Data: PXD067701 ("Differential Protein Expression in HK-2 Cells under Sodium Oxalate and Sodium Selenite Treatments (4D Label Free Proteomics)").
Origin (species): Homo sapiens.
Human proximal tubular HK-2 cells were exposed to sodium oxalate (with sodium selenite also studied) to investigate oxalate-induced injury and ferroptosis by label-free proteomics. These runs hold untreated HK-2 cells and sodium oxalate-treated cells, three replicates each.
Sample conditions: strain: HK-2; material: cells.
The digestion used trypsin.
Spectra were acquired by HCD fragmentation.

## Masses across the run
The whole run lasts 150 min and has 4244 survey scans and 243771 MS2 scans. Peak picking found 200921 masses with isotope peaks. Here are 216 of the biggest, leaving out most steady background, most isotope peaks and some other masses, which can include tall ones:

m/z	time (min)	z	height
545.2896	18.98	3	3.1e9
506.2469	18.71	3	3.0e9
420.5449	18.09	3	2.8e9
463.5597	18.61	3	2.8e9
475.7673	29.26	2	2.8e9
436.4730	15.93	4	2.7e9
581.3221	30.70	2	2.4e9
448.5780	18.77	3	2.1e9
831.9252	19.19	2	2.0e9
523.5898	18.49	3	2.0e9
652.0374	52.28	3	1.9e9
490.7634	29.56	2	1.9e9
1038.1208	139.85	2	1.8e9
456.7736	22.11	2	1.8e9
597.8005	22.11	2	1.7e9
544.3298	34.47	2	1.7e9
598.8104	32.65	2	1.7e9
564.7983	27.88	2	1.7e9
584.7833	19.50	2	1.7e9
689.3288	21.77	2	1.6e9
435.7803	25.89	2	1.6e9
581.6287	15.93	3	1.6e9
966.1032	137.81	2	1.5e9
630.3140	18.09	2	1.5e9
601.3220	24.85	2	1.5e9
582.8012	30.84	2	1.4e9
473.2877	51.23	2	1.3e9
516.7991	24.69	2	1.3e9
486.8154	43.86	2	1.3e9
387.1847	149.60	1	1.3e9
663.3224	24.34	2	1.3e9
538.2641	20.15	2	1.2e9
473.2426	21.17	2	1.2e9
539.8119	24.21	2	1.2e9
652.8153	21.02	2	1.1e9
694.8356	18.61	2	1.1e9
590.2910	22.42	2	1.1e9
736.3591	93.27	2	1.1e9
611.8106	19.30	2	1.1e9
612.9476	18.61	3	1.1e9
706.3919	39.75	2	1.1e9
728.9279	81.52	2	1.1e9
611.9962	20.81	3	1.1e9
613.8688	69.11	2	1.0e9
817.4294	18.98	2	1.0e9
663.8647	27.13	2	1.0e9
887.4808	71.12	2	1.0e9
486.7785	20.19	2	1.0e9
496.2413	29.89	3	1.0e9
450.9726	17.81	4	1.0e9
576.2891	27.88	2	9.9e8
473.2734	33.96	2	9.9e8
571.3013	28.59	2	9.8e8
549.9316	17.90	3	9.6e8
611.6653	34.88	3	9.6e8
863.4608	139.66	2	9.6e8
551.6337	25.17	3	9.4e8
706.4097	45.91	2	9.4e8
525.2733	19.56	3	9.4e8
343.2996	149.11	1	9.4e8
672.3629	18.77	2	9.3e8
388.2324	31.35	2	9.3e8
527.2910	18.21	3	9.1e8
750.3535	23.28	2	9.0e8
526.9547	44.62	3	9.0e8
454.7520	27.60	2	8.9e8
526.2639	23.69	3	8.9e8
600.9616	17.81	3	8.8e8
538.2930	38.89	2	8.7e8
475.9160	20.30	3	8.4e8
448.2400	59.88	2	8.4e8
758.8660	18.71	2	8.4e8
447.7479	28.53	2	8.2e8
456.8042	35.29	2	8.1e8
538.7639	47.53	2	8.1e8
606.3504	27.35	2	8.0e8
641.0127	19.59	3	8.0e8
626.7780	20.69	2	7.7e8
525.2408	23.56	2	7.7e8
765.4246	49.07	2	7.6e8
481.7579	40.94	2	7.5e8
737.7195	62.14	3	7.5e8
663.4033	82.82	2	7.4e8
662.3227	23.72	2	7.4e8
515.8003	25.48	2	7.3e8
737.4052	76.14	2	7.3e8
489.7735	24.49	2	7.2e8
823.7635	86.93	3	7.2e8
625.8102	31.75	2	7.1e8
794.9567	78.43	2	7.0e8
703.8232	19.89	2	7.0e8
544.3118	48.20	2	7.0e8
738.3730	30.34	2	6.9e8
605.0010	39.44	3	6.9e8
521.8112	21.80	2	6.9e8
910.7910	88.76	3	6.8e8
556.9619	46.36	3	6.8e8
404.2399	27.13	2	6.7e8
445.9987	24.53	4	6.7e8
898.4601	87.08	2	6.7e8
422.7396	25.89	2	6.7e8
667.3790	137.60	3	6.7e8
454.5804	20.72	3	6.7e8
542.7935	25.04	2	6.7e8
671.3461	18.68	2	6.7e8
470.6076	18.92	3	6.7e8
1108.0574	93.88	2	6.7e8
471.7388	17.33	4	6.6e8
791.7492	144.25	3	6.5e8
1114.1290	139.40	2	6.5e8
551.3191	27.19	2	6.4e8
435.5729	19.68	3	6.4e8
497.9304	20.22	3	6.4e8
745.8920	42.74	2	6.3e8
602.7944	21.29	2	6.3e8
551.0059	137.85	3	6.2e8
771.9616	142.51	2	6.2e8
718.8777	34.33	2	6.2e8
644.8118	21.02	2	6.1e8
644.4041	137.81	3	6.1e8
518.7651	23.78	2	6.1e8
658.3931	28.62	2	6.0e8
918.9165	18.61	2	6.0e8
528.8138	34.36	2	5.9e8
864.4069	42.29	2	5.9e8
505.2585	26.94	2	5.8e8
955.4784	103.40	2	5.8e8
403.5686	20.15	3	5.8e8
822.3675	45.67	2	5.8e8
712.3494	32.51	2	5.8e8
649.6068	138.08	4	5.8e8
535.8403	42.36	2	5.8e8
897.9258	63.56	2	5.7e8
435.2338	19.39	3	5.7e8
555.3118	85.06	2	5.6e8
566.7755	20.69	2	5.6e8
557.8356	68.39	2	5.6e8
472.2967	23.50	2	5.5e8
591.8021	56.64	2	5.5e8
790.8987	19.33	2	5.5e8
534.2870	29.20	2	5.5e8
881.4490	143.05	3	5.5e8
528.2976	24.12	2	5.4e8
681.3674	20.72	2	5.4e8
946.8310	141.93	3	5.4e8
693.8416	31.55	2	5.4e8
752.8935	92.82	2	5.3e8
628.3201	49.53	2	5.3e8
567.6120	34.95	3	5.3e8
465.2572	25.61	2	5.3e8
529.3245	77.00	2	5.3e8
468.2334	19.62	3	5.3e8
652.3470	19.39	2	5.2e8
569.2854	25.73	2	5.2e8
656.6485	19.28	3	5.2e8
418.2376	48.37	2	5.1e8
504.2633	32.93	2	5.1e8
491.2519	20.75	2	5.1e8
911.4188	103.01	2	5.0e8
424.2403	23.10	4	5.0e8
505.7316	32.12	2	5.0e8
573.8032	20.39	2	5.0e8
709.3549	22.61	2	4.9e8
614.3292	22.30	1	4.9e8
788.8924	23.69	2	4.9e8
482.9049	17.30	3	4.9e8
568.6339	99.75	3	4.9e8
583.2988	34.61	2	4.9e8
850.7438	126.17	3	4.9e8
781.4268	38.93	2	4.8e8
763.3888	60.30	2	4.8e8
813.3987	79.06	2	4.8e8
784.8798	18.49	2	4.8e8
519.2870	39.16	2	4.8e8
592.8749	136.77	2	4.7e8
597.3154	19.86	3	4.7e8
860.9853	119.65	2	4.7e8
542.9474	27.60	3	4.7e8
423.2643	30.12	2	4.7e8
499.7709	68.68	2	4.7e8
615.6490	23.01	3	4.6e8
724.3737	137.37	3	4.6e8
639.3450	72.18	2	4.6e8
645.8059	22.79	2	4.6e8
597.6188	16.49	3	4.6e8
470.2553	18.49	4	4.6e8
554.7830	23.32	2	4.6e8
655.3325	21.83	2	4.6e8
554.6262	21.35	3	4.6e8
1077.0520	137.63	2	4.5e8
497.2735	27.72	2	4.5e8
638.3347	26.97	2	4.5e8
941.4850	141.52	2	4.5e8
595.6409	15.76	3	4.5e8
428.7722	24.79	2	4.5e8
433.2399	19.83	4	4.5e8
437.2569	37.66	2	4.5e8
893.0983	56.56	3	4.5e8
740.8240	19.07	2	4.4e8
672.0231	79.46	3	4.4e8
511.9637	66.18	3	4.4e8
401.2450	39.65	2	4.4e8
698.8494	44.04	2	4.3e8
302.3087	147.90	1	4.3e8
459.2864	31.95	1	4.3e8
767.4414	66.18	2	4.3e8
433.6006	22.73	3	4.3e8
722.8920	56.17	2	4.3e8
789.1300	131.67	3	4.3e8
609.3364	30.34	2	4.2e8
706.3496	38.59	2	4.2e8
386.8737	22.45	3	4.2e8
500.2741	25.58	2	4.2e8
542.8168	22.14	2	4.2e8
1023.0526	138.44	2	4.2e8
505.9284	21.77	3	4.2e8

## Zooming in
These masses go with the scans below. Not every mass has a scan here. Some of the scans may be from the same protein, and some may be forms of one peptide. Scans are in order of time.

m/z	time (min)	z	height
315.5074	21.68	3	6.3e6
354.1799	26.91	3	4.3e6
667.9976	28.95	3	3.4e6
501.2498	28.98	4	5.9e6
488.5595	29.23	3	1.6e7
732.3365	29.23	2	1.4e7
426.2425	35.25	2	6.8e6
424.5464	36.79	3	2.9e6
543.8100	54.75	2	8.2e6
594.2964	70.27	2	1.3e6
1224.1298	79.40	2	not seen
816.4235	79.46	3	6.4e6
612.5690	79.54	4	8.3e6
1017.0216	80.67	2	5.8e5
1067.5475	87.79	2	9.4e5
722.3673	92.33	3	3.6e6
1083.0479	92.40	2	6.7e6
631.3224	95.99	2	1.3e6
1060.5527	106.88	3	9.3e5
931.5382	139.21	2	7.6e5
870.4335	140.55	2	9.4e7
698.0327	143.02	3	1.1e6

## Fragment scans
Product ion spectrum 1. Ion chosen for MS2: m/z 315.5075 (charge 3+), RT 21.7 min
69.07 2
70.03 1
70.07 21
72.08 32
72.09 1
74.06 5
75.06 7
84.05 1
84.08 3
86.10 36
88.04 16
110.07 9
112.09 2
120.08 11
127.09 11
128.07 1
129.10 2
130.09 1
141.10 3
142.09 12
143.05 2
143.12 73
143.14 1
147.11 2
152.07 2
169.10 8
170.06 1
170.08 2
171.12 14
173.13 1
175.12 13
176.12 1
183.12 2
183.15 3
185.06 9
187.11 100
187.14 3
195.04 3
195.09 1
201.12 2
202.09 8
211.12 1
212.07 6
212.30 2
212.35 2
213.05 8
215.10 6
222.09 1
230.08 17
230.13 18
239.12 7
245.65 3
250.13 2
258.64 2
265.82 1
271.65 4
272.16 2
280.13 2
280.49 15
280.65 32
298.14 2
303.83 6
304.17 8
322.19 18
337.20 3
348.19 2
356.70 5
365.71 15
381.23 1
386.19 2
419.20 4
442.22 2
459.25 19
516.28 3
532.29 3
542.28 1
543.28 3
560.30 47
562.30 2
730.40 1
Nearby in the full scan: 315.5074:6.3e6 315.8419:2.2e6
Possible sequences:
- DVGITHFR (99%)
Source protein: Pre-mRNA-processing-splicing factor 8 (PRPF8, Q6P2Q9)
Fragment annotation: 175.12 = y1 | 322.19 = y2 | 459.25 = y3 | 230.13 = y3^2+ | 560.30 = y4 | 280.65 = y4^2+ | 337.20 = y5^2+ | 365.71 = y6^2+ | 215.10 = b2 | 442.22 = y3-NH3 | 543.28 = y4-NH3 | 271.65 = y4-H2O^2+ | 356.70 = y6-H2O^2+ | 88.04 = a1 | 187.11 = a2 | 143.12 = internal GI-CO | 171.12 = internal GI | 211.12 = internal TH-CO | 239.12 = internal TH | 386.19 = internal THF | 72.08 = imm. V | 74.06 = imm. T | 86.10 = imm. L/I | 110.07 = imm. H | 112.09 = imm. R-NH3 | 120.08 = imm. F

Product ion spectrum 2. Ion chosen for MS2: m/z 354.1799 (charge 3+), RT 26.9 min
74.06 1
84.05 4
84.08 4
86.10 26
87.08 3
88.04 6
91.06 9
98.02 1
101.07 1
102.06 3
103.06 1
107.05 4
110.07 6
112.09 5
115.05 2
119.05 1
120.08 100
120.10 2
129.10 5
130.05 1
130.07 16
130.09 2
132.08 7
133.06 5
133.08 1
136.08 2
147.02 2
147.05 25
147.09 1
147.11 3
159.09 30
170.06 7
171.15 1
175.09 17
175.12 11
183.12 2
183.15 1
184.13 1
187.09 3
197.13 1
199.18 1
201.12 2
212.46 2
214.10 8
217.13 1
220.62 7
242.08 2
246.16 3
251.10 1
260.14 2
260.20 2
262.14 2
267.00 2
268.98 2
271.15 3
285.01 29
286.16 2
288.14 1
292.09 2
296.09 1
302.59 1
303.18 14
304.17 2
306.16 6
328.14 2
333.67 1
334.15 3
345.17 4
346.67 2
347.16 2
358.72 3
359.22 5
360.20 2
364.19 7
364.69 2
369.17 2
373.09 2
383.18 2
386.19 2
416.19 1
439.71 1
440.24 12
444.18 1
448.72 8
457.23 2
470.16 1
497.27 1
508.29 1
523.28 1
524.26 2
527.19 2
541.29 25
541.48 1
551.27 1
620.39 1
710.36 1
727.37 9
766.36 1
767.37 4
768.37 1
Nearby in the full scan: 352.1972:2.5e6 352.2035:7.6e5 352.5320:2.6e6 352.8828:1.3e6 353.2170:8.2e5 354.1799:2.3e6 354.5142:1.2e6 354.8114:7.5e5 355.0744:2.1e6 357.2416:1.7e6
Possible sequences:
- FWWTHQR (99%)
Source protein: Pre-mRNA-processing-splicing factor 8 (PRPF8, Q6P2Q9)
Fragment annotation: 175.12 = y1 | 303.18 = y2 | 440.24 = y3 | 220.62 = y3^2+ | 541.29 = y4 | 271.15 = y4^2+ | 727.37 = y5 | 364.19 = y5^2+ | 457.23 = y6^2+ | 334.15 = b2 | 286.16 = y2-NH3 | 523.28 = y4-H2O | 524.26 = y4-NH3 | 262.14 = y4-H2O^2+ | 448.72 = y6-NH3^2+ | 306.16 = a2 | 288.14 = internal WT | 74.06 = imm. T | 84.05 = imm. Q-NH3 | 101.07 = imm. Q | 110.07 = imm. H | 112.09 = imm. R-NH3 | 120.08 = imm. F | 159.09 = imm. W

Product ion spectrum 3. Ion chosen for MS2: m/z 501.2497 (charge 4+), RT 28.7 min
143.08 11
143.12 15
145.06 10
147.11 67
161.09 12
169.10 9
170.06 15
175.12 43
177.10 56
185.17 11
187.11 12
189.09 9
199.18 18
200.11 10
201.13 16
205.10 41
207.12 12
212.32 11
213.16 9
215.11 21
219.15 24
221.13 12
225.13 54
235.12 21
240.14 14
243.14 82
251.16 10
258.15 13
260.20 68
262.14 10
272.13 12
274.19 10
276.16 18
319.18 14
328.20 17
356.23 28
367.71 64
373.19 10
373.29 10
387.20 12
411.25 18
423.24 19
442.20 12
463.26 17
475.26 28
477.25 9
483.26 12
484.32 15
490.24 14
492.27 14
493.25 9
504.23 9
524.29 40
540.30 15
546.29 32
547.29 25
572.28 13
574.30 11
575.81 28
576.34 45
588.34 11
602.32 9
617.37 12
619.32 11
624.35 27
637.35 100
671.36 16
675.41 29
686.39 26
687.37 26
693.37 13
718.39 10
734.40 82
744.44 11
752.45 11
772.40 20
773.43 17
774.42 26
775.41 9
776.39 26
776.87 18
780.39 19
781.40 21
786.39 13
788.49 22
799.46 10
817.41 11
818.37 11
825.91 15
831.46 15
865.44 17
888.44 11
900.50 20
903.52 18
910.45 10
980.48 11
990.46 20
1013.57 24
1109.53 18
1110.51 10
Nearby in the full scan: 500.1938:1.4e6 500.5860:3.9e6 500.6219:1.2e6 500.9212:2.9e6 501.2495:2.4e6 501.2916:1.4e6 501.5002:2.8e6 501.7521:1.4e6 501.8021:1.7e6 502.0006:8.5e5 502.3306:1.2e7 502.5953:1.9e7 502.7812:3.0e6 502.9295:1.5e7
Possible sequences:
- FGFVDAQKEDMPPEHVR (99%)
Source protein: Pre-mRNA-processing-splicing factor 8 (PRPF8, Q6P2Q9)
Fragment annotation: 175.12 = y1 | 274.19 = y2 | 411.25 = y3 | 540.30 = y4 | 637.35 = y5 | 319.18 = y5^2+ | 734.40 = y6 | 367.71 = y6^2+ | 865.44 = y7 | 980.48 = y8 | 1109.53 = y9 | 619.32 = y10^2+ | 776.39 = y13^2+ | 825.91 = y14^2+ | 205.10 = b2 | 262.14 = y4-NH3^2+ | 177.10 = a2 | 328.20 = internal AQK

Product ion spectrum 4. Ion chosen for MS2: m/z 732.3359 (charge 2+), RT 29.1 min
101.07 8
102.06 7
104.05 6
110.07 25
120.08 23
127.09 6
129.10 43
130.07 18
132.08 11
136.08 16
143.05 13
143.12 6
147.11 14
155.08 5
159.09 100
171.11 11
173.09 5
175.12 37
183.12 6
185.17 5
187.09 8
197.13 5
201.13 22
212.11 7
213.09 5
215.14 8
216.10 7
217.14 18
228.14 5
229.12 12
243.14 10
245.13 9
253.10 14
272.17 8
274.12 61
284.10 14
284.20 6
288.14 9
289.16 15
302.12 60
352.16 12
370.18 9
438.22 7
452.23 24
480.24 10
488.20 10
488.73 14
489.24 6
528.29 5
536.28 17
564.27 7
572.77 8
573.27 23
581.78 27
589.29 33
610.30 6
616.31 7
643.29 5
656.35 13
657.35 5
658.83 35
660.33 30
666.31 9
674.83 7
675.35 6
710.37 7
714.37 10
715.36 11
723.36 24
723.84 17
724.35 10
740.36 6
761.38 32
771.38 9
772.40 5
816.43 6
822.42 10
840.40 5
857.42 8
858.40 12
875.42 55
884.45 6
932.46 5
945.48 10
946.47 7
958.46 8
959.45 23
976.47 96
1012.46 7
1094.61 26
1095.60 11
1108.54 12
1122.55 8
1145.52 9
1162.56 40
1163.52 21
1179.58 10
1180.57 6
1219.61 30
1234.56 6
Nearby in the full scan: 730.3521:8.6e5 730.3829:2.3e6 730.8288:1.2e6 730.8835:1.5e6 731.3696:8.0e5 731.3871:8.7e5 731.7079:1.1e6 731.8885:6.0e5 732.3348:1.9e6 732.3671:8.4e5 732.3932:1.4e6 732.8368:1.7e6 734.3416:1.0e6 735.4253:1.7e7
Possible sequences:
- DWWTNTAHYNR (99%)
Source protein: Pre-mRNA-processing-splicing factor 8 (PRPF8, Q6P2Q9)
Fragment annotation: 175.12 = y1 | 289.16 = y2 | 452.23 = y3 | 589.29 = y4 | 660.33 = y5 | 761.38 = y6 | 875.42 = y7 | 438.22 = y7^2+ | 976.47 = y8 | 488.73 = y8^2+ | 1162.56 = y9 | 581.78 = y9^2+ | 674.83 = y10^2+ | 302.12 = b2 | 488.20 = b3 | 857.42 = y7-H2O | 858.40 = y7-NH3 | 958.46 = y8-H2O | 959.45 = y8-NH3 | 1145.52 = y9-NH3 | 572.77 = y9-H2O^2+ | 573.27 = y9-NH3^2+ | 666.31 = y10-NH3^2+ | 284.10 = b2-H2O | 274.12 = a2 | 155.08 = internal TA-H2O | 173.09 = internal TA | 288.14 = internal WT | 110.07 = imm. H | 136.08 = imm. Y | 159.09 = imm. W

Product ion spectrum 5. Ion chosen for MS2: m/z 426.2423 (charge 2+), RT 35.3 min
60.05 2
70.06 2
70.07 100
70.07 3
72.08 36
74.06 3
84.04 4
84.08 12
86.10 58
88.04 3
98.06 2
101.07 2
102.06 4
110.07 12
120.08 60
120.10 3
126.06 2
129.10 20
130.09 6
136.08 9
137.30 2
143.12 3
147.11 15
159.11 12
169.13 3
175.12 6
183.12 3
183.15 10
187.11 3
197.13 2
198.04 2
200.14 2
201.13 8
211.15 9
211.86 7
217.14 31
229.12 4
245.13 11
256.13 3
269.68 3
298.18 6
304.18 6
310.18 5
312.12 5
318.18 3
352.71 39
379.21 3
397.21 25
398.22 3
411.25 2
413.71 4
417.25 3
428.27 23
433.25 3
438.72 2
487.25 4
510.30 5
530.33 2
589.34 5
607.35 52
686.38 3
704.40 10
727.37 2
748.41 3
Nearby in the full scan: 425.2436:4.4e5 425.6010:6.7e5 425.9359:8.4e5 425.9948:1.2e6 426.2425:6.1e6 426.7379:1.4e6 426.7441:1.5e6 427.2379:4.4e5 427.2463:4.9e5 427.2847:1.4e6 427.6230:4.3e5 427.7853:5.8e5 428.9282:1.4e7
Possible sequences:
- FPPLSYK (99%)
Source protein: Pre-mRNA-processing-splicing factor 8 (PRPF8, Q6P2Q9)
Fragment annotation: 147.11 = y1 | 310.18 = y2 | 397.21 = y3 | 510.30 = y4 | 607.35 = y5 | 304.18 = y5^2+ | 704.40 = y6 | 352.71 = y6^2+ | 245.13 = b2 | 129.10 = y1-H2O | 130.09 = y1-NH3 | 379.21 = y3-H2O | 589.34 = y5-H2O | 217.14 = a2 | 183.15 = internal PL-CO | 201.13 = internal LS | 211.15 = internal PL | 298.18 = internal PLS | 60.05 = imm. S | 70.07 = imm. P | 84.08 = imm. K-NH3 | 86.10 = imm. L/I | 120.08 = imm. F | 136.08 = imm. Y

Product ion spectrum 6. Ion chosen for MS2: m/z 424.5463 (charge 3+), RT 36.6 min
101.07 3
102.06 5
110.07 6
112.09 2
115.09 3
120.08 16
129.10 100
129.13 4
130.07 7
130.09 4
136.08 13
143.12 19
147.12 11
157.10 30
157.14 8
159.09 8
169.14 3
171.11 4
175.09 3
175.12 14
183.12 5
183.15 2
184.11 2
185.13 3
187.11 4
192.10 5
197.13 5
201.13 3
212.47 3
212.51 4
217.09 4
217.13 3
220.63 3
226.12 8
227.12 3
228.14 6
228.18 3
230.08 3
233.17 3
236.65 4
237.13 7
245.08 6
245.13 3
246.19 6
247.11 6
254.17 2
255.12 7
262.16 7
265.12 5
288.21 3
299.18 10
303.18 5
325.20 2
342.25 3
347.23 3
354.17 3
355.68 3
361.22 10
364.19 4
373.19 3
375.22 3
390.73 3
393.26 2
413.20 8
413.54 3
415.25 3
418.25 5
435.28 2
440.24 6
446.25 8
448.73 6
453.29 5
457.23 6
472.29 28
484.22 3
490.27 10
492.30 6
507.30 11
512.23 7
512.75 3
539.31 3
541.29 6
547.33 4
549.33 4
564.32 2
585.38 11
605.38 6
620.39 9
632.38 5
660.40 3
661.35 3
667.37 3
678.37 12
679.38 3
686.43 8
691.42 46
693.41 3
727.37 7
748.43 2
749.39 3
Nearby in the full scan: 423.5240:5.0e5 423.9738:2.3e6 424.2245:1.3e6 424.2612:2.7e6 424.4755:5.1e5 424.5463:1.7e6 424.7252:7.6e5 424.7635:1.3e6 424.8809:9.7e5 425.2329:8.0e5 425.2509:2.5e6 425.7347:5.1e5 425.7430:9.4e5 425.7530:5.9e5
Compared with scan 2, this peptide measures about 211.10 Da heavier. The peaks in common include scan 2's y1, y2, y3, y3^2+, y4, y5, y5^2+ and y6^2+.
Possible sequences:
- NPFWWTHQR (80%)
Source protein: Pre-mRNA-processing-splicing factor 8 (PRPF8, Q6P2Q9), if the peptide is right
Fragment annotation: 175.12 = y1 | 303.18 = y2 | 440.24 = y3 | 220.63 = y3^2+ | 541.29 = y4 | 727.37 = y5 | 364.19 = y5^2+ | 457.23 = y6^2+ | 355.68 = y5-NH3^2+ | 184.11 = a2 | 101.07 = imm. Q | 110.07 = imm. H | 112.09 = imm. R-NH3 | 120.08 = imm. F | 159.09 = imm. W

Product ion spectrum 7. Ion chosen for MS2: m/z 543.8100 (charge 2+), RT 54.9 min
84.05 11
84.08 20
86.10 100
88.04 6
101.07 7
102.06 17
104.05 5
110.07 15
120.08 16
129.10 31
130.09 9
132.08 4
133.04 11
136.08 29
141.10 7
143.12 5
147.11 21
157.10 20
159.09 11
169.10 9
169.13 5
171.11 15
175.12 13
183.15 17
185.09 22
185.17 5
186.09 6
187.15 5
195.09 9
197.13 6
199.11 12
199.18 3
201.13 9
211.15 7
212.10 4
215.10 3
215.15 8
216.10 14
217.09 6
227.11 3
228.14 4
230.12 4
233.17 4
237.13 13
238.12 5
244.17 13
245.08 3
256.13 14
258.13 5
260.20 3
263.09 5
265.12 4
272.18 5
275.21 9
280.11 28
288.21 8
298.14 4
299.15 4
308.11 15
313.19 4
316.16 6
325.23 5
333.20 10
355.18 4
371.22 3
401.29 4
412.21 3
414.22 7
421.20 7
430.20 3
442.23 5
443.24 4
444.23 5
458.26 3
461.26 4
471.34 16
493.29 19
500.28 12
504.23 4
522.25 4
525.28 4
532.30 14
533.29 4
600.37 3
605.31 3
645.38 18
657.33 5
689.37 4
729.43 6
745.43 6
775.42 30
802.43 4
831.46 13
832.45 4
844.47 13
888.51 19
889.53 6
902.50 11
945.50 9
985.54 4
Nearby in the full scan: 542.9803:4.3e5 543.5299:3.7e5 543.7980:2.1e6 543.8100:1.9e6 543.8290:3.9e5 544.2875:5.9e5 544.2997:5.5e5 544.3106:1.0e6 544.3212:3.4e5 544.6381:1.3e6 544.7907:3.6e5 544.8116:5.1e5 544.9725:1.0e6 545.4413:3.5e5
Possible sequences:
- TPIENMILR (70%)
Source protein: Pre-mRNA-processing-splicing factor 8 (PRPF8, Q6P2Q9), if the peptide is right
Fragment annotation: 175.12 = y1 | 288.21 = y2 | 401.29 = y3 | 775.42 = y6 | 888.51 = y7 | 985.54 = y8 | 493.29 = y8^2+ | 199.11 = b2 | 171.11 = a2 | 84.05 = imm. E-H2O | 86.10 = imm. L/I | 102.06 = imm. E | 104.05 = imm. M

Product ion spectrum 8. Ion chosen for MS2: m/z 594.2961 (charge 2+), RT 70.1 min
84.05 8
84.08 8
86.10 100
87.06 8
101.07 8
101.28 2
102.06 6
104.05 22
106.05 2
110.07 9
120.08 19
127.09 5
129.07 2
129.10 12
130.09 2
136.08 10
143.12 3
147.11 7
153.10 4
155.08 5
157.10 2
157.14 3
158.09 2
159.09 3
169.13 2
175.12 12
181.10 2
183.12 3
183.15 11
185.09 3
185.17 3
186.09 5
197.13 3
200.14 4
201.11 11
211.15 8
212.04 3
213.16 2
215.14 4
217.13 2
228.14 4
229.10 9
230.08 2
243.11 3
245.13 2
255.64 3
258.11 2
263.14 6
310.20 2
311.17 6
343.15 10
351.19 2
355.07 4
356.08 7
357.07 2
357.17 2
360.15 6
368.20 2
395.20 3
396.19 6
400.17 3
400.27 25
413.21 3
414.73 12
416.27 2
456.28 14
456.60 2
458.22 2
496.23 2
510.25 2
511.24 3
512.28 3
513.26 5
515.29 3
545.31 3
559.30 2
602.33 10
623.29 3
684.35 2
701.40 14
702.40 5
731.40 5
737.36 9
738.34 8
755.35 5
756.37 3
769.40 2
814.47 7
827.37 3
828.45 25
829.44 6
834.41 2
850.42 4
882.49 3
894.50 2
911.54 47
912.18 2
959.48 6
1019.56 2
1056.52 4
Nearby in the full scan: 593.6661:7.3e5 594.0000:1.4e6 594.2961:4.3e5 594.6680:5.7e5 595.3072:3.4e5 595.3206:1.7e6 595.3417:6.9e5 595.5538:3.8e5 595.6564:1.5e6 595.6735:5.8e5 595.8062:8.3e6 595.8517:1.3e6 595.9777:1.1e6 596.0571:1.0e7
Possible sequences:
- MPMPWEQIR (65%)
Source protein: Pre-mRNA-processing-splicing factor 8 (PRPF8, Q6P2Q9), if the peptide is right
Fragment annotation: 175.12 = y1 | 416.27 = y3 | 545.31 = y4 | 731.40 = y5 | 828.45 = y6 | 414.73 = y6^2+ | 959.48 = y7 | 1056.52 = y8 | 229.10 = b2 | 360.15 = b3 | 158.09 = y1-NH3 | 201.11 = a2 | 84.05 = imm. E-H2O | 86.10 = imm. L/I | 101.07 = imm. Q | 102.06 = imm. E | 104.05 = imm. M | 159.09 = imm. W

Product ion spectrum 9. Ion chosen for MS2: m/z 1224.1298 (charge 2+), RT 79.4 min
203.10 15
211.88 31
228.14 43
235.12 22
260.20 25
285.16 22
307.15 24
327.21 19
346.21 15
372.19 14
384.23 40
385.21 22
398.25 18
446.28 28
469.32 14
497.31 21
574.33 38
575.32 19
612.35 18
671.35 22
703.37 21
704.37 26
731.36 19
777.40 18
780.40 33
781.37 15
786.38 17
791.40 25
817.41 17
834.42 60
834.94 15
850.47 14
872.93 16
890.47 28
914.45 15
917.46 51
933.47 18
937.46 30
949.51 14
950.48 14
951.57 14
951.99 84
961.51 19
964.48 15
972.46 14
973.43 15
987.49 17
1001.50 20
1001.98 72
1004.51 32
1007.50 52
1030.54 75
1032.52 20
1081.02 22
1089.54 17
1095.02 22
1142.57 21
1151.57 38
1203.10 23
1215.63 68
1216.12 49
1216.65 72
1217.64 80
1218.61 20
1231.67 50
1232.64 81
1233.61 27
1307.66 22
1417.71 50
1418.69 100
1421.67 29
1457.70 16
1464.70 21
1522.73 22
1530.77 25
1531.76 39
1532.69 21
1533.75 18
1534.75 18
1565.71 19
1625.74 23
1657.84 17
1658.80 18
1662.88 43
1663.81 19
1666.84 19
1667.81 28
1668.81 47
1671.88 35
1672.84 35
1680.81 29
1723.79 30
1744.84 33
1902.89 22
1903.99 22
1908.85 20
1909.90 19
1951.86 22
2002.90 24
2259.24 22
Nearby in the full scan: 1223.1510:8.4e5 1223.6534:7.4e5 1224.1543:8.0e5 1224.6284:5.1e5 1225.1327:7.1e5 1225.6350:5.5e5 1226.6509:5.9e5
Possible sequences:
- TTITEPHHIWPTLTDEEWIK (90%)
Source protein: Pre-mRNA-processing-splicing factor 8 (PRPF8, Q6P2Q9)
Fragment annotation: 260.20 = y2 | 446.28 = y3 | 575.32 = y4 | 704.37 = y5 | 1417.71 = y11 | 1530.77 = y12 | 1667.81 = y13 | 834.42 = y13^2+ | 203.10 = b2 | 780.40 = b7 | 917.46 = b8 | 1030.54 = b9 | 1001.50 = b17^2+ | 1007.50 = y16-NH3^2+ | 1215.63 = p-NH3^2+ | 1668.81 = y13 iso1

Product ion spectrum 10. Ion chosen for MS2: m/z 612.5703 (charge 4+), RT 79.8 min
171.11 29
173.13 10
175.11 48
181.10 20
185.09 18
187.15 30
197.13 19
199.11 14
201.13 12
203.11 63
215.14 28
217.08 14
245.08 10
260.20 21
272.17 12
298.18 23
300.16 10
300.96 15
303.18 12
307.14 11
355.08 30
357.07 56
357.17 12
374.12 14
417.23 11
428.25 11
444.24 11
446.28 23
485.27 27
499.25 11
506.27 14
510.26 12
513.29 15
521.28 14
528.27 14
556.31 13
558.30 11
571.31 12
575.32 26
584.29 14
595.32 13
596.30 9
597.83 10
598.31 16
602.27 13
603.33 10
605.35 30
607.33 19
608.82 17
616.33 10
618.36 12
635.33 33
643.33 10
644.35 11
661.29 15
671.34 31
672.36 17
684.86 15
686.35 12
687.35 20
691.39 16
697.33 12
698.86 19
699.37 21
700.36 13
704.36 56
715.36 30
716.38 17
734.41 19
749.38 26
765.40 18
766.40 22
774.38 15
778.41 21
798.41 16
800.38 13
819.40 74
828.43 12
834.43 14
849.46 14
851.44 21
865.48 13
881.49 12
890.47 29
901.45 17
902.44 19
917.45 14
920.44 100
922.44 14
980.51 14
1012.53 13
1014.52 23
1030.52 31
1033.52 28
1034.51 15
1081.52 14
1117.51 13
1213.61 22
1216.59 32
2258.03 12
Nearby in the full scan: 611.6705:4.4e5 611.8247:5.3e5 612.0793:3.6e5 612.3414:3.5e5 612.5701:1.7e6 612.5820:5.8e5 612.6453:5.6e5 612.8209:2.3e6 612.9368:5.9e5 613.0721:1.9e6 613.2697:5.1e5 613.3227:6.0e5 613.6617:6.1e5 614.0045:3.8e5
The same neutral mass as scan 9, in a different charge state and at about the same time. Shared peaks include that scan's b2, b8, b9, y2, y3, y4, y5 and y13^2+.
Possible sequences:
- TTITEPHHIWPTLTDEEWIK (99%)
Source protein: Pre-mRNA-processing-splicing factor 8 (PRPF8, Q6P2Q9)
Fragment annotation: 260.20 = y2 | 446.28 = y3 | 575.32 = y4 | 704.36 = y5 | 819.40 = y6 | 920.44 = y7 | 1033.52 = y8 | 616.33 = y10^2+ | 834.43 = y13^2+ | 203.11 = b2 | 417.23 = b4 | 643.33 = b6 | 917.45 = b8 | 1030.52 = b9 | 1216.59 = b10 | 608.82 = b10^2+ | 558.30 = y4-NH3 | 686.35 = y5-H2O | 902.44 = y7-H2O | 1213.61 = y10-H2O | 700.36 = y11-H2O^2+ | 185.09 = b2-H2O | 298.18 = b3-H2O | 528.27 = b5-H2O | 1012.53 = b9-H2O | 698.86 = b12-H2O^2+ | 175.11 = a2 | 374.12 = internal DEE | 485.27 = internal PHHI | 671.34 = internal PHHIW | 699.37 = b12-H2O^2+ iso1

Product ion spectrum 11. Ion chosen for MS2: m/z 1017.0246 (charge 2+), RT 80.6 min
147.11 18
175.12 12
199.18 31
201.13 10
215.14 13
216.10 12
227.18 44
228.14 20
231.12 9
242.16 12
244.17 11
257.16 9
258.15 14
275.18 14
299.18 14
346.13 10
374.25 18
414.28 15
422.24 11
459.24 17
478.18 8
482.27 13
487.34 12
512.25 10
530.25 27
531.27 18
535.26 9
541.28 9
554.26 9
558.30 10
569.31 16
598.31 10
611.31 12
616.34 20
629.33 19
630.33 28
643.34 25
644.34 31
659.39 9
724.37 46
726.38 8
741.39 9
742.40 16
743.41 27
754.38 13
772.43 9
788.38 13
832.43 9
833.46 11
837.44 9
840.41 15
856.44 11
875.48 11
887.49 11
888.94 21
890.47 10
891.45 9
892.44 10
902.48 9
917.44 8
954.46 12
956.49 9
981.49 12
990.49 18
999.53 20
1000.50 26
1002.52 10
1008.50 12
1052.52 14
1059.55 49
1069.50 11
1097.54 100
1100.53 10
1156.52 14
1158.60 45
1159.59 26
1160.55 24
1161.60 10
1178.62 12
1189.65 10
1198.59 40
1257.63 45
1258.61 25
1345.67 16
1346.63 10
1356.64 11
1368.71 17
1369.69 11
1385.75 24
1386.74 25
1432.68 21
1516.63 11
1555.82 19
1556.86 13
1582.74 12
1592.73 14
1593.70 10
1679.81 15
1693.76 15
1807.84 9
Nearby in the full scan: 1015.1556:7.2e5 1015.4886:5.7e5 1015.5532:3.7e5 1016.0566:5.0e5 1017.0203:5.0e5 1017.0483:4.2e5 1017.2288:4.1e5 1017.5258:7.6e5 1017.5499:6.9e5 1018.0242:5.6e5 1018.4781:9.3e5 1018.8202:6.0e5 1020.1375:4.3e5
Possible sequences:
- IIITC[+57.0215]SFTPGSC[+57.0215]TLTAYK (99%)
Source protein: Pre-mRNA-processing-splicing factor 8 (PRPF8, Q6P2Q9)
Fragment annotation: 147.11 = y1 | 482.27 = y4 | 856.44 = y7 | 1000.50 = y9 | 1097.54 = y10 | 1198.59 = y11 | 1345.67 = y12 | 1432.68 = y13 | 1592.73 = y14 | 1693.76 = y15 | 227.18 = b2 | 1159.59 = b11-H2O | 199.18 = a2 | 1008.50 = p-NH3^2+

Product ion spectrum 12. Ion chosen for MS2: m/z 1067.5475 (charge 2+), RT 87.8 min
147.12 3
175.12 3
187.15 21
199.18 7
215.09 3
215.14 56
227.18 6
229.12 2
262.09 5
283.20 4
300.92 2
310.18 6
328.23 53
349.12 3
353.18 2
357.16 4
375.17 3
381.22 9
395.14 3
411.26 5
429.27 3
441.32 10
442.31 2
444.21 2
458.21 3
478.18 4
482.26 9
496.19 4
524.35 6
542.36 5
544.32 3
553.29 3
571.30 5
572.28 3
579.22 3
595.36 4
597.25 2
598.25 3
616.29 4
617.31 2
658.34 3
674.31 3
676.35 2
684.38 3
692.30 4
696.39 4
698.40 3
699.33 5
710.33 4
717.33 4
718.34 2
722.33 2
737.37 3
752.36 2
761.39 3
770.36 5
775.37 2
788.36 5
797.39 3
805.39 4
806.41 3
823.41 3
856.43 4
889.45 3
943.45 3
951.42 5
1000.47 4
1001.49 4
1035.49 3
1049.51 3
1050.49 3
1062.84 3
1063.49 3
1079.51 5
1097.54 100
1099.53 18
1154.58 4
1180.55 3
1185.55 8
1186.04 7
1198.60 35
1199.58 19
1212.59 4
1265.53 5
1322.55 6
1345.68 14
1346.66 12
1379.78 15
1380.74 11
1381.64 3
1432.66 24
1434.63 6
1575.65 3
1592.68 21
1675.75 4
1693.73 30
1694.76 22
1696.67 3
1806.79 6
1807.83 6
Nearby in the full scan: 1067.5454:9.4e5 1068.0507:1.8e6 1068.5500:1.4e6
Relative to scan 11, the neutral mass is about 101.05 Da heavier. Recurring here: that scan's y4, y7, y9, y10 and y13. Shifted by that mass: scan 11's b2 to 328.23 (b3 here).
Possible sequences:
- TIIITC[+57.0215]SFTPGSC[+57.0215]TLTAYK (99%)
Source protein: Pre-mRNA-processing-splicing factor 8 (PRPF8, Q6P2Q9)
Fragment annotation: 381.22 = y3 | 482.26 = y4 | 696.39 = y6 | 856.43 = y7 | 943.45 = y8 | 1000.47 = y9 | 1097.54 = y10 | 1432.66 = y13 | 1592.68 = y14 | 1693.73 = y15 | 215.14 = b2 | 328.23 = b3 | 542.36 = b5 | 1079.51 = y10-H2O | 1180.55 = y11-H2O | 1575.65 = y14-NH3 | 788.36 = y14-NH3^2+ | 1675.75 = y15-H2O | 524.35 = b5-H2O | 684.38 = b6-H2O | 187.15 = a2 | 199.18 = internal II-CO | 227.18 = internal II | 262.09 = internal TC[+57.0215] | 349.12 = internal TC[+57.0215]S | 357.16 = internal ITC[+57.0215]-H2O | 375.17 = internal ITC[+57.0215]

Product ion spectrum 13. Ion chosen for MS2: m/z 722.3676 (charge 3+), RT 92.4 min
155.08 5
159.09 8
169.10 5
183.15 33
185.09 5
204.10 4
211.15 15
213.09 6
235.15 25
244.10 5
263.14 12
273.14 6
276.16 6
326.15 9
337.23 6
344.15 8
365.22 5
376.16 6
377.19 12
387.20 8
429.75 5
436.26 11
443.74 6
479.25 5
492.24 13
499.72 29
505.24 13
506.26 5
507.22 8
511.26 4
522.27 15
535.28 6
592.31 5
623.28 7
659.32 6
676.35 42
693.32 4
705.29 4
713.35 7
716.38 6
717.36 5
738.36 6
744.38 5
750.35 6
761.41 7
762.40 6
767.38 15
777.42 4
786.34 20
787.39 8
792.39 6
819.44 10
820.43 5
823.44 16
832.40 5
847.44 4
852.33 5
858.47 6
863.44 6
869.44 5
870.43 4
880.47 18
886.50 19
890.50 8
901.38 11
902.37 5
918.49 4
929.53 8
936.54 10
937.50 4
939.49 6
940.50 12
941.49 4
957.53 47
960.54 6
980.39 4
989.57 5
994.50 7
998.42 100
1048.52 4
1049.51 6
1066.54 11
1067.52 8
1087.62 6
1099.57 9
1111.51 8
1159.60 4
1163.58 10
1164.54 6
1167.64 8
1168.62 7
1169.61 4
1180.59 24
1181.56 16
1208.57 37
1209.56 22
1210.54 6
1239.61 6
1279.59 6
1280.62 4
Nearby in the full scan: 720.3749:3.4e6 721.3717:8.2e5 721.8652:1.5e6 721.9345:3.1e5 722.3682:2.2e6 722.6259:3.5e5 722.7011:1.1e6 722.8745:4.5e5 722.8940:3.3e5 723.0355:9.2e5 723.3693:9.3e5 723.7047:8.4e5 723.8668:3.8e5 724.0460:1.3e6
Possible sequences:
- GPGNPVPGPLAPLPDYMSEEK (99%)
Source protein: Pre-mRNA-processing-splicing factor 8 (PRPF8, Q6P2Q9)
Fragment annotation: 276.16 = y2 | 492.24 = y4 | 623.28 = y5 | 786.34 = y6 | 998.42 = y8 | 499.72 = y8^2+ | 1111.51 = y9 | 1208.57 = y10 | 155.08 = b2 | 326.15 = b4 | 522.27 = b6 | 676.35 = b8 | 886.50 = b10 | 957.53 = b11 | 863.44 = y16-NH3^2+ | 505.24 = b6-NH3 | 659.32 = b8-NH3 | 940.50 = b11-NH3 | 929.53 = a11 | 365.22 = internal PGPL | 376.16 = internal PDY | 436.26 = internal PGPLA

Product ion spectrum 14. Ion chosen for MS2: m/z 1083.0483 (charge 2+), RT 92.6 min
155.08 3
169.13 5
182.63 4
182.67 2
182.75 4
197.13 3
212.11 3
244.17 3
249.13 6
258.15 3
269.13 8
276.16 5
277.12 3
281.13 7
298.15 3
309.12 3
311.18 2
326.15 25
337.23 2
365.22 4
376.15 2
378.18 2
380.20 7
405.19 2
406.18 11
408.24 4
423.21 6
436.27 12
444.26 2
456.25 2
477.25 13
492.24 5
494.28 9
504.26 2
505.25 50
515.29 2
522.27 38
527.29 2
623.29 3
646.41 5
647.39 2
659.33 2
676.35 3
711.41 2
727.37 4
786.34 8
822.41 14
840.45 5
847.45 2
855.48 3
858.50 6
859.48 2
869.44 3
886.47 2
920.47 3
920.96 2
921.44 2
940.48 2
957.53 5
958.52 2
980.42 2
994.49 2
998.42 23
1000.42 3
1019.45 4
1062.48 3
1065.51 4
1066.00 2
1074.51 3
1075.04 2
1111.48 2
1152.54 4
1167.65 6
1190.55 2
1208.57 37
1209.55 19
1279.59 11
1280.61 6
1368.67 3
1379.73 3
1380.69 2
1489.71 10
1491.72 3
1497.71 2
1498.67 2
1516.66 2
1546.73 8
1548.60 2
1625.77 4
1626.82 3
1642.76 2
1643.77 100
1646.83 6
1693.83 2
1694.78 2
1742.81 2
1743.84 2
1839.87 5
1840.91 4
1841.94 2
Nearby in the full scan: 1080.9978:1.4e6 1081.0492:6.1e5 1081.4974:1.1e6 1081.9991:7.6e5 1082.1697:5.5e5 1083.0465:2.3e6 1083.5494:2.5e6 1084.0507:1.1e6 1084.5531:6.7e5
Same neutral mass as scan 13, in a different charge state and at about the same time. The peaks in common include scan 13's b8, b11, y2, y4, y5, y6, y8 and y10.
Possible sequences:
- GPGNPVPGPLAPLPDYMSEEK (99%)
Source protein: Pre-mRNA-processing-splicing factor 8 (PRPF8, Q6P2Q9)
Fragment annotation: 276.16 = y2 | 405.19 = y3 | 492.24 = y4 | 623.29 = y5 | 786.34 = y6 | 998.42 = y8 | 1111.48 = y9 | 1208.57 = y10 | 1279.59 = y11 | 1489.71 = y13 | 1546.73 = y14 | 1643.77 = y15 | 822.41 = y15^2+ | 920.47 = y17^2+ | 155.08 = b2 | 212.11 = b3 | 326.15 = b4 | 423.21 = b5 | 522.27 = b6 | 676.35 = b8 | 886.47 = b10 | 957.53 = b11 | 1167.65 = b13 | 1379.73 = b15 | 258.15 = y2-H2O | 980.42 = y8-H2O | 1190.55 = y10-H2O | 1625.77 = y15-H2O | 1626.82 = y15-NH3 | 309.12 = b4-NH3 | 406.18 = b5-NH3 | 504.26 = b6-H2O | 505.25 = b6-NH3 | 659.33 = b8-NH3 | 869.44 = b10-NH3 | 940.48 = b11-NH3 | 1743.84 = b18-NH3 | 298.15 = a4 | 494.28 = a6 | 1074.51 = p-NH3^2+ | 169.13 = internal PV-CO | 197.13 = internal PV | 269.13 = internal PGN | 365.22 = internal PGPL | 376.15 = internal PDY

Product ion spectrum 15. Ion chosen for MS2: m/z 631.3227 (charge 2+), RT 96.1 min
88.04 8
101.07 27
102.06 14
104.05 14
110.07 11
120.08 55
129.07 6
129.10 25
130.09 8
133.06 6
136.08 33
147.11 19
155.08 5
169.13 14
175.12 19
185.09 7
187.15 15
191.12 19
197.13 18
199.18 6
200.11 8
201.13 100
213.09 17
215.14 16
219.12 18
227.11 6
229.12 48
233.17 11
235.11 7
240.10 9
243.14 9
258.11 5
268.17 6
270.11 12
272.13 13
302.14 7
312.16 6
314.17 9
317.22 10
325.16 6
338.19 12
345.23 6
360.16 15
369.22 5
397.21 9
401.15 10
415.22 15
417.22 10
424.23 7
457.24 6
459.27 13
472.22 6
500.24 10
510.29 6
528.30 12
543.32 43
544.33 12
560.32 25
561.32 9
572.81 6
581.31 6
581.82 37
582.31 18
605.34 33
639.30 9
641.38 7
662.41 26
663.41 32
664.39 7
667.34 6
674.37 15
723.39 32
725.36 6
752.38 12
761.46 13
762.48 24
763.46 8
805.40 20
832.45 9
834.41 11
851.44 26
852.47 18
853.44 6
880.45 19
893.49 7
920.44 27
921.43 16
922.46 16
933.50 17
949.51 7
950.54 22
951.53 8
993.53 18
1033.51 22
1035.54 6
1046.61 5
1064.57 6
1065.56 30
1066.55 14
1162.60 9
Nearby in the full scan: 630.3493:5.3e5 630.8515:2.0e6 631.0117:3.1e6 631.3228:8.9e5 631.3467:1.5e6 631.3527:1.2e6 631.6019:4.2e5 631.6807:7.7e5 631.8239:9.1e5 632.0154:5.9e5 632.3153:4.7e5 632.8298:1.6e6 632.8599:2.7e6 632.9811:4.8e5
Possible sequences:
- DILDMMPEGIK (99%)
Source protein: Pre-mRNA-processing-splicing factor 8 (PRPF8, Q6P2Q9)
Fragment annotation: 147.11 = y1 | 317.22 = y3 | 543.32 = y5 | 674.37 = y6 | 805.40 = y7 | 920.44 = y8 | 1033.51 = y9 | 229.12 = b2 | 457.24 = b4 | 129.10 = y1-H2O | 130.09 = y1-NH3 | 88.04 = a1 | 201.13 = a2 | 397.21 = internal PEGI | 102.06 = imm. E | 104.05 = imm. M

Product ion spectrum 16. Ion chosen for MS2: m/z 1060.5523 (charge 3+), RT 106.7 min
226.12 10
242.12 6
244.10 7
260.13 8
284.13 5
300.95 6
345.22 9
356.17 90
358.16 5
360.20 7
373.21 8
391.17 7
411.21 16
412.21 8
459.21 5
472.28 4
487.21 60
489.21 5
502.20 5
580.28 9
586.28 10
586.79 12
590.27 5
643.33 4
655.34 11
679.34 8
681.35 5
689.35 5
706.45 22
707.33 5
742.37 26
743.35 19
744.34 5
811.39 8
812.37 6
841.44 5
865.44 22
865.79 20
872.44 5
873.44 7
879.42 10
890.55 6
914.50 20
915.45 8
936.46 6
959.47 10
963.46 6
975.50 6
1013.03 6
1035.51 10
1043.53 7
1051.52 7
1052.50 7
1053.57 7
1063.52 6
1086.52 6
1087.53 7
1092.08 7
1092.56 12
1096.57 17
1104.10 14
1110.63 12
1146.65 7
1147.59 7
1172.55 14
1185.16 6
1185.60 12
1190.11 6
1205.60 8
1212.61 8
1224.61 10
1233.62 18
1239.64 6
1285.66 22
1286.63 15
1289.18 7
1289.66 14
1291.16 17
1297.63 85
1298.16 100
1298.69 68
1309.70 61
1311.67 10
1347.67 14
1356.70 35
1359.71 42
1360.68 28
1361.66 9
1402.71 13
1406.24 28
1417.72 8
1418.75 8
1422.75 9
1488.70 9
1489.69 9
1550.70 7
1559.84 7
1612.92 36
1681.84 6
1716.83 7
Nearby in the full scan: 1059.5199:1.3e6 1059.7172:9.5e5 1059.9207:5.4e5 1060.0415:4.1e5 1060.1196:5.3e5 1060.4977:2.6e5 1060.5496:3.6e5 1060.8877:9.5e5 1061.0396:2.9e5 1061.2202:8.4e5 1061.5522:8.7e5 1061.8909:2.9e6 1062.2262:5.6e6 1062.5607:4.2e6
Possible sequences:
- C[+39.9949]IVMVPQWGTHQTVHLPGQLPQHEYLK (40%)
Source protein: Pre-mRNA-processing-splicing factor 8 (PRPF8, Q6P2Q9), if the peptide is right
Fragment annotation: 689.35 = y5 | 1309.70 = y11 | 655.34 = y11^2+ | 1422.75 = y12 | 1559.84 = y13 | 1013.03 = y17^2+ | 1092.08 = y19^2+ | 356.17 = b3 | 487.21 = b4 | 586.28 = b5 | 811.39 = b7 | 879.42 = b15^2+ | 1289.18 = y22-NH3^2+

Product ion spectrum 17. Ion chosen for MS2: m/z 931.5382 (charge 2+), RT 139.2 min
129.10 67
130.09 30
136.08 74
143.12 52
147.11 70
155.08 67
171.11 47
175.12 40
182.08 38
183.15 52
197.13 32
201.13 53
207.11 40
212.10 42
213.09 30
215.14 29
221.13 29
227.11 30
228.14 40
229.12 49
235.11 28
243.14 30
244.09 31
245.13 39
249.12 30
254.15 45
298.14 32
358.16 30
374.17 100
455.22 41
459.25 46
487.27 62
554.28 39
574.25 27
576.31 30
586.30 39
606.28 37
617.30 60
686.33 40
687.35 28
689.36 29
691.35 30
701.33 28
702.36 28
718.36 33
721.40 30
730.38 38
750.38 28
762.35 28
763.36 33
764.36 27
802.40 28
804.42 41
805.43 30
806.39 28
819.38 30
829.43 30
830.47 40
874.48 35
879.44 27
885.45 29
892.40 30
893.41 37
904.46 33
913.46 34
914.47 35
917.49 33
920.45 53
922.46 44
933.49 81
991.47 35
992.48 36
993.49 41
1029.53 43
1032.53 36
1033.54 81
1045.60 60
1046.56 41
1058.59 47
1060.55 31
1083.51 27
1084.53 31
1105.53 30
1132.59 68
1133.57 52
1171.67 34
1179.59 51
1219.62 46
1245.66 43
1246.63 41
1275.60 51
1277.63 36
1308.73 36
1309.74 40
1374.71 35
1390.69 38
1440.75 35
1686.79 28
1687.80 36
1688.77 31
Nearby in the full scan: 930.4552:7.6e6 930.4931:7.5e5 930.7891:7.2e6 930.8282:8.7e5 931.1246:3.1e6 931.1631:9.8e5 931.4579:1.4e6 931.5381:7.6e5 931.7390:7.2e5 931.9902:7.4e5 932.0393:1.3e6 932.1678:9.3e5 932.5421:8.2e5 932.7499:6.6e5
Possible sequences: none found

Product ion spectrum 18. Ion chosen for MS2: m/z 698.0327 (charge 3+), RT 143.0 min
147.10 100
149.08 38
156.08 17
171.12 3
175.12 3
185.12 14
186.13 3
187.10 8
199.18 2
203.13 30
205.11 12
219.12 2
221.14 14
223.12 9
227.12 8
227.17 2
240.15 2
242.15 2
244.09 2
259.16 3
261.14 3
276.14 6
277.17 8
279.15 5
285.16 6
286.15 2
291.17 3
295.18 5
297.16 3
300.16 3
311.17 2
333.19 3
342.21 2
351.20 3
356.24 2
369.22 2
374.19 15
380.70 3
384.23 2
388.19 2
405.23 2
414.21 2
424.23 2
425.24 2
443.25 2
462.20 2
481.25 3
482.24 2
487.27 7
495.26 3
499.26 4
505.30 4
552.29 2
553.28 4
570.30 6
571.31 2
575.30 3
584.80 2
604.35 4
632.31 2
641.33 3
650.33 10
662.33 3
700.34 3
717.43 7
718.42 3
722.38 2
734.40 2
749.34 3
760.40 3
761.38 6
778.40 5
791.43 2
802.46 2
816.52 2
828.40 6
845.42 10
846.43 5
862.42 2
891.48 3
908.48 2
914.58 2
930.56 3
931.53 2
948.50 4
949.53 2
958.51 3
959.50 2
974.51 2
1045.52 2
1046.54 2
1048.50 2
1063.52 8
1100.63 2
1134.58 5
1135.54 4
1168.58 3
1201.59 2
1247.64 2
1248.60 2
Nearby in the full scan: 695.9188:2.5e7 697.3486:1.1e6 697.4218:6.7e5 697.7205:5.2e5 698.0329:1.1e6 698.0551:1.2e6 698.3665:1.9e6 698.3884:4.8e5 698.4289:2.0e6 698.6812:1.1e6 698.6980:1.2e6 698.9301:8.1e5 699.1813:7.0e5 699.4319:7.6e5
Possible sequences:
- LGNVDAFQLADGLQYIFAH (99%)
Source protein: Pre-mRNA-processing-splicing factor 8 (PRPF8, Q6P2Q9)
Fragment annotation: 156.08 = y1 | 227.12 = y2 | 374.19 = y3 | 487.27 = y4 | 650.33 = y5 | 778.40 = y6 | 891.48 = y7 | 948.50 = y8 | 1063.52 = y9 | 1134.58 = y10 | 1247.64 = y11 | 171.12 = b2 | 285.16 = b3 | 384.23 = b4 | 499.26 = b5 | 570.30 = b6 | 845.42 = b8 | 958.51 = b9 | 1201.59 = b12 | 761.38 = y6-NH3 | 1045.52 = y9-H2O | 481.25 = b5-H2O | 482.24 = b5-NH3 | 700.34 = b7-NH3 | 828.40 = b8-NH3 | 1046.54 = p^2+ | 244.09 = internal ADG | 424.23 = internal YIF | 462.20 = internal DAFQ | 495.26 = internal YIFA

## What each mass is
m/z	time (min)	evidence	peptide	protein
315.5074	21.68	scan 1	DVGITHFR	PRPF8
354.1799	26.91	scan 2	FWWTHQR	PRPF8
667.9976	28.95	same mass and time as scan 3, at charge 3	FGFVDAQKEDMPPEHVR	PRPF8
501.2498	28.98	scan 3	FGFVDAQKEDMPPEHVR	PRPF8
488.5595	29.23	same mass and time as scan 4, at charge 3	DWWTNTAHYNR	PRPF8
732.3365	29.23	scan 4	DWWTNTAHYNR	PRPF8
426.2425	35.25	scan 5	FPPLSYK	PRPF8
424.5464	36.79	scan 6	NPFWWTHQR (uncertain)	PRPF8, if the peptide is right
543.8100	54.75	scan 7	TPIENMILR (uncertain)	PRPF8, if the peptide is right
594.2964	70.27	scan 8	MPMPWEQIR (uncertain)	PRPF8, if the peptide is right
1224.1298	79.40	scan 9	TTITEPHHIWPTLTDEEWIK	PRPF8
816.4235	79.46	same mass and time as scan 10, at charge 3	TTITEPHHIWPTLTDEEWIK	PRPF8
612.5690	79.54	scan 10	TTITEPHHIWPTLTDEEWIK	PRPF8
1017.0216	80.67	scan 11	IIITC[+57.0215]SFTPGSC[+57.0215]TLTAYK	PRPF8
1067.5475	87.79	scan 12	TIIITC[+57.0215]SFTPGSC[+57.0215]TLTAYK	PRPF8
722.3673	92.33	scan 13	GPGNPVPGPLAPLPDYMSEEK	PRPF8
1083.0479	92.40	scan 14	GPGNPVPGPLAPLPDYMSEEK	PRPF8
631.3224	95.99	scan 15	DILDMMPEGIK	PRPF8
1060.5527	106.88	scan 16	C[+39.9949]IVMVPQWGTHQTVHLPGQLPQHEYLK (only a guess)	PRPF8, if the peptide is right
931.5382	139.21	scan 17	unlabelled	-
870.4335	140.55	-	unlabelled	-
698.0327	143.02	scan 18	LGNVDAFQLADGLQYIFAH	PRPF8

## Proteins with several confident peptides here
- Scans 1, 2, 3, 4, 5, 9, 10, 11, 12, 13, 14, 15 and 18: 11 peptides of Pre-mRNA-processing-splicing factor 8 (PRPF8, Q6P2Q9). These scans cover residues 9-29, 51-67, 566-584, 692-702, 748-758, 827-833, 1347-1354, 1453-1459, 1959-1978 and 2211-2229 of its 2335 residues. Scans 6, 7, 8 and 16 may belong here too.